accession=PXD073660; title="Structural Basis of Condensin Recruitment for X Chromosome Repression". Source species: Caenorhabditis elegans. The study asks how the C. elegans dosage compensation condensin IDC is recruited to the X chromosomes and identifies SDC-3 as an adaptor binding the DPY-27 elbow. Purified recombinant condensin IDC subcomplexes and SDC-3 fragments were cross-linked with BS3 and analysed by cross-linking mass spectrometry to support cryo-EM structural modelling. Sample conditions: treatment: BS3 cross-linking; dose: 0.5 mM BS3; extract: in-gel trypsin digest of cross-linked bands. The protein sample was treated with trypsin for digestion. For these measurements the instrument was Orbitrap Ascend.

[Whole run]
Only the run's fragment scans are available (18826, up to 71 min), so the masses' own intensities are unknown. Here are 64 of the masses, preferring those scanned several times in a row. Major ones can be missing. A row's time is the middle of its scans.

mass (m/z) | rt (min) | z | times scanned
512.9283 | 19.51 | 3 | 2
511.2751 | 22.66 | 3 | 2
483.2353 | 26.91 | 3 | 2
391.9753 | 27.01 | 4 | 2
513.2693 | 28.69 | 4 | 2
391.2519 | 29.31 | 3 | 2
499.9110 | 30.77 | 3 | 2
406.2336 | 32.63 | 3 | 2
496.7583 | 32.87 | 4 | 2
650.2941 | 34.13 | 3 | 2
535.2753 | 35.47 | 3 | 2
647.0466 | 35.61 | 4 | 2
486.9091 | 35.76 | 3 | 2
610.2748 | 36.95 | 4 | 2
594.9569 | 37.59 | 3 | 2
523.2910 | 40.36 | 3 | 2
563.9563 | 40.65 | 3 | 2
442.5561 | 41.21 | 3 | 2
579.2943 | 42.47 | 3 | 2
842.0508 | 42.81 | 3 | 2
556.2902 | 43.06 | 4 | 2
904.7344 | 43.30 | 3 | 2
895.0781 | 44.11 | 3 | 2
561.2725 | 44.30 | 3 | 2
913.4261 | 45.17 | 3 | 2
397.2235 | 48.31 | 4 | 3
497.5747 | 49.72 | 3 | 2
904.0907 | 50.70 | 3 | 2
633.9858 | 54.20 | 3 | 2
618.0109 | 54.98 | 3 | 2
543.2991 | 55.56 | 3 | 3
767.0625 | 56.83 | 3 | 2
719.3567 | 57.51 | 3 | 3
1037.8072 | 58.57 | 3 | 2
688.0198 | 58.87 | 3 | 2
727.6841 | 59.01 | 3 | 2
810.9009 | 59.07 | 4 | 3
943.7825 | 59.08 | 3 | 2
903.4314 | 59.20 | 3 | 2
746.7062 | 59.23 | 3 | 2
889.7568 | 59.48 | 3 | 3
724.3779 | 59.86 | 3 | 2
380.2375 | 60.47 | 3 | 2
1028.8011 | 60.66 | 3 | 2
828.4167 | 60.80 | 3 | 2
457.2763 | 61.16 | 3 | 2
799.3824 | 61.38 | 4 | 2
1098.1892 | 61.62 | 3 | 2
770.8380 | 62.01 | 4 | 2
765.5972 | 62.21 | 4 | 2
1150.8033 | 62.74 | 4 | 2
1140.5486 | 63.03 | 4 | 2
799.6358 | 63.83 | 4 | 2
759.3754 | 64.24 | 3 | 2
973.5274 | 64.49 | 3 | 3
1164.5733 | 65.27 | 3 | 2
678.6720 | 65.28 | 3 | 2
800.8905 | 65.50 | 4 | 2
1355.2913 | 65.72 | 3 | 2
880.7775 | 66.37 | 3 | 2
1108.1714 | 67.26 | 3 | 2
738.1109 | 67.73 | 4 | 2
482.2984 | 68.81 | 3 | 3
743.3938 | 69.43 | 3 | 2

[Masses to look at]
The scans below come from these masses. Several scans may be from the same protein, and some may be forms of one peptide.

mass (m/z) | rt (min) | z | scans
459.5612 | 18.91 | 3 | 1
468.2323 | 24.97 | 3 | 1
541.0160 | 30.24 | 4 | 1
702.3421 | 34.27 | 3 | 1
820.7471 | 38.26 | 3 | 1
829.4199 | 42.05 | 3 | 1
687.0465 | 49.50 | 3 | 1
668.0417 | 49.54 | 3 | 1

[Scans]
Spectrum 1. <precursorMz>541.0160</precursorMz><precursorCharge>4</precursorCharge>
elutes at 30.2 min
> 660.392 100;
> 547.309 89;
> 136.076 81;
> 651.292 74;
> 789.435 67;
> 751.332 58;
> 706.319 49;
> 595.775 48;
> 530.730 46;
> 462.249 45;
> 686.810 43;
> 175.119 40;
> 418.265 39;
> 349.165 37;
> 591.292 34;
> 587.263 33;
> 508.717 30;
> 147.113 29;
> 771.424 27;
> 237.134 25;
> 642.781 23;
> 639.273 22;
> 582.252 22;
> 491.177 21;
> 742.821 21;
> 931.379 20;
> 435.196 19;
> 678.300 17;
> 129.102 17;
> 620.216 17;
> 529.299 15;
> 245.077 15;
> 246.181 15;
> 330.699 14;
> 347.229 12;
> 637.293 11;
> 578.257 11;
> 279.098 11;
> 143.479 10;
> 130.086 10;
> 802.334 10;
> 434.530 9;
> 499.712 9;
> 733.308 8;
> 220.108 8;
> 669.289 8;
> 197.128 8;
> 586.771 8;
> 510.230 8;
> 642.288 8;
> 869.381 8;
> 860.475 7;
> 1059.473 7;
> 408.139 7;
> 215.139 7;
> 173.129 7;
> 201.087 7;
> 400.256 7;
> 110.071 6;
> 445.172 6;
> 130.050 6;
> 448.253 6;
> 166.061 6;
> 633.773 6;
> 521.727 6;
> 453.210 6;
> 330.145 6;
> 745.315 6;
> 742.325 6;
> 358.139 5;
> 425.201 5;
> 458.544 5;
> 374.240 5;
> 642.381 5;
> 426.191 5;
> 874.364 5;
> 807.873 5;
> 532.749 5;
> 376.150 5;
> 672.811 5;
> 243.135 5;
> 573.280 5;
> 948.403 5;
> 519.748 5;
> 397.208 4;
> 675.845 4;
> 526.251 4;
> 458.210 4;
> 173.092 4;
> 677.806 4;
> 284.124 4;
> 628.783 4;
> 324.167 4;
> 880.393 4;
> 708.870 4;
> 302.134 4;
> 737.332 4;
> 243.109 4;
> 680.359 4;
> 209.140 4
Candidate: VHSEEYE[Carbamidomethyl]KNQAEIEATVK
Confidence: weak
Runners-up: VHSEEYEK[Carbamidomethyl]NQAEIEATVK [very weak]; VHSEE[Carbamidomethyl]YEKNQAEIEATVK [very weak]
Same sequence; the site is what is uncertain.
Assigned peaks under the best match:
immonium H 110.071
y1-H2O 129.102
y1-NH3 130.086
immonium Y 136.076
y1 147.113
int AT 173.092
int AE 201.087
a2 209.140
int EI-CO 215.139
b2 237.134
int NQ 243.109
int EI 243.135
y2 246.181
int EAT-H2O 284.124
int EAT 302.134
b3 324.167
y6++ 330.699
y3 347.229
y4-H2O 400.256
y4 418.265
b10+++ 434.530
b4-H2O 435.196
b4 453.210
b11+++ 458.210
b11+++ iso1 458.544
b8-NH3++ 521.727
y5-H2O 529.299
y5 547.309
b9-H2O++ 578.257
b5 582.252
b9++ 587.263
b10-H2O++ 642.288
y6-H2O 642.381
b10-NH3++ 642.781
b10++ 651.292
y6 660.392
b11-H2O++ 677.806
b11-NH3++ 678.300
b11++ 686.810
y12++ 708.870
b12-H2O++ 742.325
b12-NH3++ 742.821
b6 745.315
b12++ 751.332
y7-H2O 771.424
y7 789.435
b13++ 807.873
y8 860.475
b7 931.379
b8 1059.473

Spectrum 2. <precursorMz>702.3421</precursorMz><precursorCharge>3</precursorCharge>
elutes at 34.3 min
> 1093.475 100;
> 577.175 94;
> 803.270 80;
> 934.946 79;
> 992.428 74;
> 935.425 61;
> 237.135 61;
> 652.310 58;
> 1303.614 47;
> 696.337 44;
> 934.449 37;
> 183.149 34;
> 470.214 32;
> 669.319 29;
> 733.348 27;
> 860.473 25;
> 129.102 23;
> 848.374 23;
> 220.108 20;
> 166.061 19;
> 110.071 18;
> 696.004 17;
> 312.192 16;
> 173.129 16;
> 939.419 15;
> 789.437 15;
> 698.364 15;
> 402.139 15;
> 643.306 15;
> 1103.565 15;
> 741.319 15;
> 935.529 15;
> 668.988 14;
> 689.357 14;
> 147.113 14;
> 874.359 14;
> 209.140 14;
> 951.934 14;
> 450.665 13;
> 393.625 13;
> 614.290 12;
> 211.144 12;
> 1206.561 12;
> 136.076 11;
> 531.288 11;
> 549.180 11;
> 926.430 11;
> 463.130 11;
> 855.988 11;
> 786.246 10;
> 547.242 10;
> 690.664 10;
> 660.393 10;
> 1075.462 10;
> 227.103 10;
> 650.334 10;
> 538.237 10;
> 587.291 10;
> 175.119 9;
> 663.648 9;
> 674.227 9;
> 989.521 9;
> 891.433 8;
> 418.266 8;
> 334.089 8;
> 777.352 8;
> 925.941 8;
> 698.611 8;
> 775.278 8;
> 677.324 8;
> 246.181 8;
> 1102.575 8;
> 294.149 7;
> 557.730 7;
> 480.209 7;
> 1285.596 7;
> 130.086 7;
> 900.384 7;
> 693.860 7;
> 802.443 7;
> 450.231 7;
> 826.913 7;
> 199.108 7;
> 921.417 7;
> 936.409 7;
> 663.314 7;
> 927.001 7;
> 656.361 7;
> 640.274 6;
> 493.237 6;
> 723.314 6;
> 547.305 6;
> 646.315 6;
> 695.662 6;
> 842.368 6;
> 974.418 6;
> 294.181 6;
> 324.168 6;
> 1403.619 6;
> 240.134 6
Candidate: VHSEEYEKNQ[Deamidated]AEIEATVK
Confidence: moderate
Runners-up: VHSEEYEKN[Deamidated]QAEIEATVK [very weak]
Same sequence; the site is what is uncertain.
Assigned peaks under the best match:
immonium H 110.071
y1-H2O 129.102
y1-NH3 130.086
immonium Y 136.076
y1 147.113
a2 209.140
b2 237.135
y2 246.181
b3 324.168
y4 418.266
y5 547.305
y6 660.393
y17+++ 669.319
parent-H2O+++ 696.337
b12++ 723.314
y7 789.437
y14++ 826.913
y8 860.473
b7 874.359
y15++ 891.433
b16-H2O++ 921.417
y16-H2O++ 925.941
y16-NH3++ 926.430
y16++ 934.946
y9 989.521
y10 1103.565

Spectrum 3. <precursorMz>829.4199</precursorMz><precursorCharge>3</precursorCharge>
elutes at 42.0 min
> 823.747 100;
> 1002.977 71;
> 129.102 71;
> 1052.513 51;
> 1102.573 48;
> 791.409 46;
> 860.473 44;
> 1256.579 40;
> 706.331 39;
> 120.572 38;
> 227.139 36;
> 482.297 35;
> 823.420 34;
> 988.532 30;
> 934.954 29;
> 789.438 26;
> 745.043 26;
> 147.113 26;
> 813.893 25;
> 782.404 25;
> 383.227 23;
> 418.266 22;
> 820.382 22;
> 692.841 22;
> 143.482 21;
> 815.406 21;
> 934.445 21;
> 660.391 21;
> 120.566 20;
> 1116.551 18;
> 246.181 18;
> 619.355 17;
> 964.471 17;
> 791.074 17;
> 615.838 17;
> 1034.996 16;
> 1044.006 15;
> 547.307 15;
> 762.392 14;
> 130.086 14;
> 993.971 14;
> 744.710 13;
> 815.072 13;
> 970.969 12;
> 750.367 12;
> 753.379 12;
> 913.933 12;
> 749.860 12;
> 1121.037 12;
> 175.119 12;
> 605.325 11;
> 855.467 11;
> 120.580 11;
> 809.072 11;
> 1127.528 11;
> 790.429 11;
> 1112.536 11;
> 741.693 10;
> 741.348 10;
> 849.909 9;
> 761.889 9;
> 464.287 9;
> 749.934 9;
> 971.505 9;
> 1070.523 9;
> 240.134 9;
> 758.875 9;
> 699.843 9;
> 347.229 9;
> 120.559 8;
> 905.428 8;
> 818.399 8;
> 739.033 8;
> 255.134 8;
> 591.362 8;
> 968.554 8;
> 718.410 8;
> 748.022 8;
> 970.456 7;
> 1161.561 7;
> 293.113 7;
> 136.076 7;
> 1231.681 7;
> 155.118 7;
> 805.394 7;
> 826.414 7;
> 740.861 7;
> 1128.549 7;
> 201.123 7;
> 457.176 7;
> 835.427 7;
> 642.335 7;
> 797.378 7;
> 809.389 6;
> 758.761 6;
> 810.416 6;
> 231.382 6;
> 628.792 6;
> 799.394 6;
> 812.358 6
Candidate: [Delta:H(2)C(2)]-DLKVHSEEYEKNQAEIEATVK
Confidence: moderate
Assigned peaks:
y1-H2O 129.102
y1-NH3 130.086
immonium Y 136.076
y1 147.113
y4-NH3++ 201.123
a2 227.139
y2 246.181
b2 255.134
int EY 293.113
y3 347.229
b3 383.227
y4 418.266
b4-H2O 464.287
b4 482.297
y5 547.307
a5 591.362
y11++ 615.838
b5 619.355
b10++ 628.792
y6 660.391
b11++ 692.841
b12-H2O++ 740.861
b12-NH3++ 741.348
y19+++ 744.710
y19+++ iso1 745.043
b12++ 749.860
b12++ iso1 750.367
y13-NH3++ 753.379
y13++ 761.889
y13++ iso1 762.392
y20+++ 782.404
y7 789.438
b13++ 813.893
b7-NH3 818.399
parent-H2O+++ 823.420
parent-NH3+++ 823.747
y14++ 826.414
b7 835.427
y8 860.473
b15++ 913.933
y16++ 934.445
y16++ iso1 934.954
b8 964.471
y9-NH3 971.505
y9 988.532
y17-H2O++ 993.971
y17++ 1002.977
b17++ 1034.996
y18-NH3++ 1044.006
y18++ 1052.513
b18++ 1070.523
y10 1102.573
y19++ 1116.551
b19++ 1121.037
b9 1127.528
b20-H2O++ 1161.561
b10 1256.579

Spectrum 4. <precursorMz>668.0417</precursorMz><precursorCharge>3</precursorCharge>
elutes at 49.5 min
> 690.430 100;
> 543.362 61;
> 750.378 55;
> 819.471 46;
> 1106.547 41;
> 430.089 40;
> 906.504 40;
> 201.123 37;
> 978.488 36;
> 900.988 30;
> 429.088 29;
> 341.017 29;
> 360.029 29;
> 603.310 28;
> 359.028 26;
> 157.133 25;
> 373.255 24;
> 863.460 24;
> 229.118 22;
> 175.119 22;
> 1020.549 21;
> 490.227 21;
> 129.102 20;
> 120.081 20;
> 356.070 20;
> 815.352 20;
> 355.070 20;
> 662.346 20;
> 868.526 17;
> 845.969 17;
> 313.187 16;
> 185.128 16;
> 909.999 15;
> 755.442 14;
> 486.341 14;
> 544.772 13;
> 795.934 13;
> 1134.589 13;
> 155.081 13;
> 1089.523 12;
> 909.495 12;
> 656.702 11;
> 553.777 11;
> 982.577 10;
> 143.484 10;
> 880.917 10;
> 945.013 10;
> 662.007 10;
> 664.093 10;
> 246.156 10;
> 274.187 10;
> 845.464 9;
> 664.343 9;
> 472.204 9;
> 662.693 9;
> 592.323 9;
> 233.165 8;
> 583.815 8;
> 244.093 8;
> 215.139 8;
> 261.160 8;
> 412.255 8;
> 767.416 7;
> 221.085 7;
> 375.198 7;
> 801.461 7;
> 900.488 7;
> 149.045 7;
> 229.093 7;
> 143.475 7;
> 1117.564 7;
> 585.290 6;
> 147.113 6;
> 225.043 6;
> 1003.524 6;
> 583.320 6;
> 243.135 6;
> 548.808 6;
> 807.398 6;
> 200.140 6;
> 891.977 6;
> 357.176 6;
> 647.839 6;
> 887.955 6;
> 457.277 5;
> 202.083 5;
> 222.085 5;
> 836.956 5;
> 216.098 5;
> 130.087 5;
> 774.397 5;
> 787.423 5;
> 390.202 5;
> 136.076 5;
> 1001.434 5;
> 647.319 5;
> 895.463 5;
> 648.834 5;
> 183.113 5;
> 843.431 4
Candidate: LAQVKTNINNSEFGIVVR
Confidence: very strong
Assigned peaks:
immonium F 120.081
a2 157.133
y1 175.119
b2 185.128
int NS 202.083
int TN 216.098
int NN 229.093
y2 274.187
b3 313.187
y3 373.255
b4 412.255
int QVKT 457.277
y4 486.341
y5 543.362
b10++ 548.808
b11-H2O++ 583.320
b11-NH3++ 583.815
b11++ 592.323
b12-H2O++ 647.839
y6 690.430
b14-NH3++ 750.378
b7 755.442
y14-NH3++ 787.423
y14++ 795.934
y7-H2O 801.461
y7 819.471
y15-NH3++ 836.956
y15++ 845.464
y15++ iso1 845.969
b8 868.526
y16-H2O++ 900.488
y16-NH3++ 900.988
y8 906.504
y16++ 909.495
y16++ iso1 909.999
y17++ 945.013
y9-NH3 1003.524
y9 1020.549
y10-NH3 1117.564
y10 1134.589

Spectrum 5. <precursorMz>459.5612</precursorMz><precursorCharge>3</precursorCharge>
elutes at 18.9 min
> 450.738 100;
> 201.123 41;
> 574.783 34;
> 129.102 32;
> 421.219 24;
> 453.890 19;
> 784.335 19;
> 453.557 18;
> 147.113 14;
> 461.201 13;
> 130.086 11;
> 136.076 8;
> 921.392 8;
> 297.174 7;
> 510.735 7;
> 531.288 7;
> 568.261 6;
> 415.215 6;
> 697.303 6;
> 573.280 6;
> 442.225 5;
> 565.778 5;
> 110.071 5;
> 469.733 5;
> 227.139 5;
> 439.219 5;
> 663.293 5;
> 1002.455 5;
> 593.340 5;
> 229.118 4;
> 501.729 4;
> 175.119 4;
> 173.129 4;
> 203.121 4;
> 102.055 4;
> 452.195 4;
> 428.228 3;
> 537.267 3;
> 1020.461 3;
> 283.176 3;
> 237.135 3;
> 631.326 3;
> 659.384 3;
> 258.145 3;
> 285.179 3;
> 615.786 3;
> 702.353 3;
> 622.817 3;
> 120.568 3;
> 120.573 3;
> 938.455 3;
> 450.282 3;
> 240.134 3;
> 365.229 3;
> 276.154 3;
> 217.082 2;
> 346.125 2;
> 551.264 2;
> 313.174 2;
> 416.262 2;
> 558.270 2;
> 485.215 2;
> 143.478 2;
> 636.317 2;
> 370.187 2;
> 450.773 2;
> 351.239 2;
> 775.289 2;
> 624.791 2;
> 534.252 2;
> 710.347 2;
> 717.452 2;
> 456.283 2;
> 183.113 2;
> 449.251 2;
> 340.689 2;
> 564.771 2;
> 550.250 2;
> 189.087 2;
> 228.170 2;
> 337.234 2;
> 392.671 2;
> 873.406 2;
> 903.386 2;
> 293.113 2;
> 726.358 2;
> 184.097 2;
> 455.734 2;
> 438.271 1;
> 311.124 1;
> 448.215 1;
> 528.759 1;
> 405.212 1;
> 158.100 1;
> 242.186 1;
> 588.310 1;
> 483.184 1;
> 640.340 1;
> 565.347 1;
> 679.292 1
Candidate: DLKVHSEEYEK
Confidence: very strong
Assigned peaks:
immonium E 102.055
immonium H 110.071
y1-H2O 129.102
y1-NH3 130.086
immonium Y 136.076
y1 147.113
int SE-CO 189.087
a2 201.123
int SE 217.082
int KV 228.170
b2 229.118
int VH 237.135
int LK 242.186
y2-H2O 258.145
y2 276.154
int EY 293.113
b5++ 297.174
b6++ 340.689
int SEE 346.125
int KVH 365.229
y6++ 392.671
b7++ 405.212
y10+++ 421.219
b4-H2O 438.271
y3 439.219
y7-H2O++ 452.195
parent-H2O+++ 453.557
parent-NH3+++ 453.890
b4 456.283
y7++ 461.201
b8++ 469.733
int HSEE 483.184
y8-H2O++ 501.729
y8++ 510.735
y4-H2O 550.250
b9++ 551.264
a5 565.347
y9-H2O++ 565.778
y4 568.261
y9++ 574.783
b5 593.340
b10++ 615.786
y10-NH3++ 622.817
y10++ 631.326
y5-H2O 679.292
y5 697.303
y6 784.335
y7-H2O 903.386
y7 921.392
b8 938.455
y8-H2O 1002.455
y8 1020.461

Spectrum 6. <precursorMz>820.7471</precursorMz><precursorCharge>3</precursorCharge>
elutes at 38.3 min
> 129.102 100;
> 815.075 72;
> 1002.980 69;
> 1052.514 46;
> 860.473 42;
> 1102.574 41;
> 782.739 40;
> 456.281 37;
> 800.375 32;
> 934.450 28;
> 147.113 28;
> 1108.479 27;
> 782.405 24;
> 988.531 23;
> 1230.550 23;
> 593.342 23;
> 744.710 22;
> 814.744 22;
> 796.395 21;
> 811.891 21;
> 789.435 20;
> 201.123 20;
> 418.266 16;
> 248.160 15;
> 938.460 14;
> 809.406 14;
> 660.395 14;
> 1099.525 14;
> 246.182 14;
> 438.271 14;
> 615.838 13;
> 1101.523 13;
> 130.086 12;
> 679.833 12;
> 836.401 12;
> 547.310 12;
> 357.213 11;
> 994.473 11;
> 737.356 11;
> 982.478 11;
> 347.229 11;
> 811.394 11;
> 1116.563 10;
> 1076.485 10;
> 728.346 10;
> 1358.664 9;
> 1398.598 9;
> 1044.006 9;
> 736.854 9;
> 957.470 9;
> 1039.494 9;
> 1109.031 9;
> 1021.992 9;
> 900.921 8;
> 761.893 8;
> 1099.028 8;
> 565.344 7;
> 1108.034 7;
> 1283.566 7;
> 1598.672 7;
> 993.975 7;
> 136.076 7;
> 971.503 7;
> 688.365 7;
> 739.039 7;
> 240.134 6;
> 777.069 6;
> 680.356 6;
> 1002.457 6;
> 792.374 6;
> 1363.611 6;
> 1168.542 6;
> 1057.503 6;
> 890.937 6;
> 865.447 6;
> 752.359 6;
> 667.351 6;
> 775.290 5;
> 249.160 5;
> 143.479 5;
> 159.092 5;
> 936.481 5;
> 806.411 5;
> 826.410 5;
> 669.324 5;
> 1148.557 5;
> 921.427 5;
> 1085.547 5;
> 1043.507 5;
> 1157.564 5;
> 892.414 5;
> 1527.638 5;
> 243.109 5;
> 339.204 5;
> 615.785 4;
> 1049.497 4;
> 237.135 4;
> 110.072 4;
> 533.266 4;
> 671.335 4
Relative to scan 5, this peptide measures about 1083.56 Da heavier. Recurring here: that scan's b4, b5, b8, b10++ and y1. Moved by the same mass, divided by the ion's charge: scan 5's y6++ to 934.450 (y16++ here), y7++ to 1002.980 (y17++ here), y8++ to 1052.514 (y18++ here), y9++ to 1116.563 (y19++ here), y10+++ to 782.405 (y20+++ here).
Candidate: DLKVHSEEYEKNQAEIEATVK
Confidence: very strong
Assigned peaks:
immonium H 110.072
y1-H2O 129.102
y1-NH3 130.086
immonium Y 136.076
y1 147.113
a2 201.123
int VH 237.135
int NQ 243.109
y2 246.182
b3-H2O 339.204
y3 347.229
b3 357.213
y4 418.266
b4-H2O 438.271
b4 456.281
y5 547.310
a5 565.344
b5 593.342
b10++ 615.785
y11++ 615.838
y6 660.395
b11++ 679.833
y12++ 680.356
b12-NH3++ 728.346
b12++ 736.854
b12++ iso1 737.356
y19+++ 744.710
y13++ 761.893
y20+++ 782.405
y20+++ iso1 782.739
y7 789.435
b7 809.406
parent-H2O+++ 814.744
parent-NH3+++ 815.075
y14++ 826.410
b14++ 836.401
y8 860.473
y15++ 890.937
b15-NH3++ 892.414
b15++ 900.921
b8-NH3 921.427
y16++ 934.450
b8 938.460
b16++ 957.470
y9-NH3 971.503
y9 988.531
y17-H2O++ 993.975
y17-NH3++ 994.473
y17++ 1002.980
b17++ 1021.992
y18-H2O++ 1043.507
y18-NH3++ 1044.006
y18++ 1052.514
b18++ 1057.503
y10-NH3 1085.547
b19-H2O++ 1099.028
b19-NH3++ 1099.525
b9 1101.523
y10 1102.574
b19++ 1108.034
y19++ 1116.563
b20-H2O++ 1148.557
b20++ 1157.564
b10 1230.550
b11 1358.664

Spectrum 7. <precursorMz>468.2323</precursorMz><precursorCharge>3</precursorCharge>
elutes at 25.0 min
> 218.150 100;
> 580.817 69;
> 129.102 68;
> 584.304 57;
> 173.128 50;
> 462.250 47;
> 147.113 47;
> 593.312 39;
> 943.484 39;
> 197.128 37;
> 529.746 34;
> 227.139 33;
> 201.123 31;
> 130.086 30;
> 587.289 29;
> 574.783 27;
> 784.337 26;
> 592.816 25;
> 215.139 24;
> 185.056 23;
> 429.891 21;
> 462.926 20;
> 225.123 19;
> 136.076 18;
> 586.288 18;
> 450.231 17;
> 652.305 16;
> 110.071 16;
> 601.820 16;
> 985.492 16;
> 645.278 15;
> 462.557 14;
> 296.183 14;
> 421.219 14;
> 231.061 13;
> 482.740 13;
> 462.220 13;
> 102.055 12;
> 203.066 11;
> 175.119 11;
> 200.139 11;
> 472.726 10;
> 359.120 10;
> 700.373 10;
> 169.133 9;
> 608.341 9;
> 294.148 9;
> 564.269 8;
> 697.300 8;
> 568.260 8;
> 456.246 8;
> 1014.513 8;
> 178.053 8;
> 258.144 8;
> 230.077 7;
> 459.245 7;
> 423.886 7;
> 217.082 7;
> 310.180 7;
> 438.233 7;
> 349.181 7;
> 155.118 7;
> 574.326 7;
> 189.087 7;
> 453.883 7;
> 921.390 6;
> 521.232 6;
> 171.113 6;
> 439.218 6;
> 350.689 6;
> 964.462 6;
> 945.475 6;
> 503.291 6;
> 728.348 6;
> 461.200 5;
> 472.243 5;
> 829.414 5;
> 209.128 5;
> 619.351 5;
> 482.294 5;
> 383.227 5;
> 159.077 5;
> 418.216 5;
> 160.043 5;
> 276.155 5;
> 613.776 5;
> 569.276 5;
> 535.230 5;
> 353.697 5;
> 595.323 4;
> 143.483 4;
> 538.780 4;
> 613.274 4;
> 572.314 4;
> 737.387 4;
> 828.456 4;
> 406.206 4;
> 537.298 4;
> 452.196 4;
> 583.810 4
Relative to scan 5, the neutral mass is about 26.01 Da heavier. Recurring here: scan 5's y3, y4, y5, y6, y7, y7++, y9++ and y10+++. Shifted by that mass, divided by the ion's charge: that scan's b4 to 482.294, b5 to 619.351, b5++ to 310.180, b6++ to 353.697, b7++ to 418.216.
Candidate: [Delta:H(2)C(2)]-DLKVHSEEYEK
Confidence: moderate
Assigned peaks:
immonium E 102.055
immonium H 110.071
y1-H2O 129.102
y1-NH3 130.086
immonium Y 136.076
y1 147.113
a2 227.139
y2-H2O 258.144
y2 276.155
b5++ 310.180
b6++ 353.697
b3 383.227
b7++ 418.216
y10+++ 421.219
y3 439.218
y7-H2O++ 452.196
y7++ 461.200
parent-H2O+++ 462.220
parent-NH3+++ 462.557
b4 482.294
b8++ 482.740
b9++ 564.269
y4 568.260
y9++ 574.783
b5 619.351
y5 697.300
y6 784.337
y7 921.390
b8 964.462

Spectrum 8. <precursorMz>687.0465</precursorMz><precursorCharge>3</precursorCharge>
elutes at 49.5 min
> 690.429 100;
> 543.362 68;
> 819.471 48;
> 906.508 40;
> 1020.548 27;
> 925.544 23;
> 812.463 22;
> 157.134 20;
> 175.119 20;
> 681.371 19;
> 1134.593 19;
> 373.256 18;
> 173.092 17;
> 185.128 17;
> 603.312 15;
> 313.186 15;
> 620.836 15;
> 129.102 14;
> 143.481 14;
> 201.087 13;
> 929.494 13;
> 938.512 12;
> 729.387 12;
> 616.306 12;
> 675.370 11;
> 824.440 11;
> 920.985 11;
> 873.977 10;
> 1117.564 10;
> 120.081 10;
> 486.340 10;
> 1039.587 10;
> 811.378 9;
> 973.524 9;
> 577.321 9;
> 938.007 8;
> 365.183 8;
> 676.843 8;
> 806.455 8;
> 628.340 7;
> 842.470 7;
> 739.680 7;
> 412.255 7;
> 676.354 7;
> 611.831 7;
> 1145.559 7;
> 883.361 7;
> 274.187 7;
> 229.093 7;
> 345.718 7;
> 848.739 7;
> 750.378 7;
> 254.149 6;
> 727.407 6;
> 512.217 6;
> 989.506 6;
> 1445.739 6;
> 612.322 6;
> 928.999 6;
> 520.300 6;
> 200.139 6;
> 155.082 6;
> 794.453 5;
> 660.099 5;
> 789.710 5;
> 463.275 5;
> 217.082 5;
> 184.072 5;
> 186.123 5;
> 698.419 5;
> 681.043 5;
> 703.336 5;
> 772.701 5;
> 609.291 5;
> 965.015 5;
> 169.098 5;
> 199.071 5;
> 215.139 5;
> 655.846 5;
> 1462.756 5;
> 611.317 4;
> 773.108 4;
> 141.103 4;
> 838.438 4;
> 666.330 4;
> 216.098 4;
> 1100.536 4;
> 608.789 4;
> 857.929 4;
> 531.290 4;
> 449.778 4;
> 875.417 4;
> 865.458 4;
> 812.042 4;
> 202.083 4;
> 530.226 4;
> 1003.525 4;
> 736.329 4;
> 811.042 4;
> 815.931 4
Compared with scan 4, this peptide measures about 57.01 Da heavier. The peaks in common include scan 4's y3, y4, y5, y6, y7, y8, y9 and y10. Shifted by that mass, divided by the ion's charge: scan 4's b7 to 812.463, b8 to 925.544, b10++ to 577.321, b11++ to 620.836, y14++ to 824.440.
Candidate: LAQVK[Carbamidomethyl]TNINNSEFGIVVR
Confidence: strong
Assigned peaks:
immonium F 120.081
a2 157.134
y1 175.119
int NS-H2O 184.072
b2 185.128
int SE-H2O 199.071
int NS 202.083
int TN 216.098
int SE 217.082
int NN 229.093
y2 274.187
b3 313.186
y6++ 345.718
y3 373.256
b4 412.255
b8++ 463.275
y4 486.340
b9++ 520.300
y5 543.362
b10++ 577.321
b11-H2O++ 611.831
b11-NH3++ 612.322
b11++ 620.836
b12-H2O++ 676.354
b12-NH3++ 676.843
parent-H2O+++ 681.043
y6 690.429
b6 698.419
b13-NH3++ 750.378
b7-H2O 794.453
b7 812.463
y14-NH3++ 815.931
y7 819.471
y14++ 824.440
y15-NH3++ 865.458
y15++ 873.977
y8 906.508
b8 925.544
y16-H2O++ 928.999
y16-NH3++ 929.494
y16++ 938.007
y16++ iso1 938.512
y17-NH3++ 965.015
y17++ 973.524
y9-NH3 1003.525
y9 1020.548
b9 1039.587
y10-NH3 1117.564
y10 1134.593
y13-NH3 1445.739
y13 1462.756

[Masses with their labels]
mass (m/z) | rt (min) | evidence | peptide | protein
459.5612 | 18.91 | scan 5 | DLKVHSEEYEK | mix-1
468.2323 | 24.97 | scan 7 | [Delta:H(2)C(2)]-DLKVHSEEYEK (uncertain) | mix-1, if the peptide is right
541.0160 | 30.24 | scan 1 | VHSEEYE[Carbamidomethyl]KNQAEIEATVK (only a guess) | mix-1, if the peptide is right
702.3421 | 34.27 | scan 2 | VHSEEYEKNQ[Deamidated]AEIEATVK (site uncertain) | mix-1
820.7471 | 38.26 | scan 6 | DLKVHSEEYEKNQAEIEATVK | mix-1
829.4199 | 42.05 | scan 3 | [Delta:H(2)C(2)]-DLKVHSEEYEKNQAEIEATVK (uncertain) | mix-1, if the peptide is right
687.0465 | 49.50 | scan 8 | LAQVK[Carbamidomethyl]TNINNSEFGIVVR | mix-1
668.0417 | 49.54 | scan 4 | LAQVKTNINNSEFGIVVR | mix-1

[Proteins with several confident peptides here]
- Scans 2, 4, 5, 6 and 8: 4 peptides of Mitotic chromosome and X-chromosome-associated protein mix-1 (mix-1, Q09591). These scans cover residues 741-779 of its 1244 residues. Scans 1, 3 and 7 may belong here too.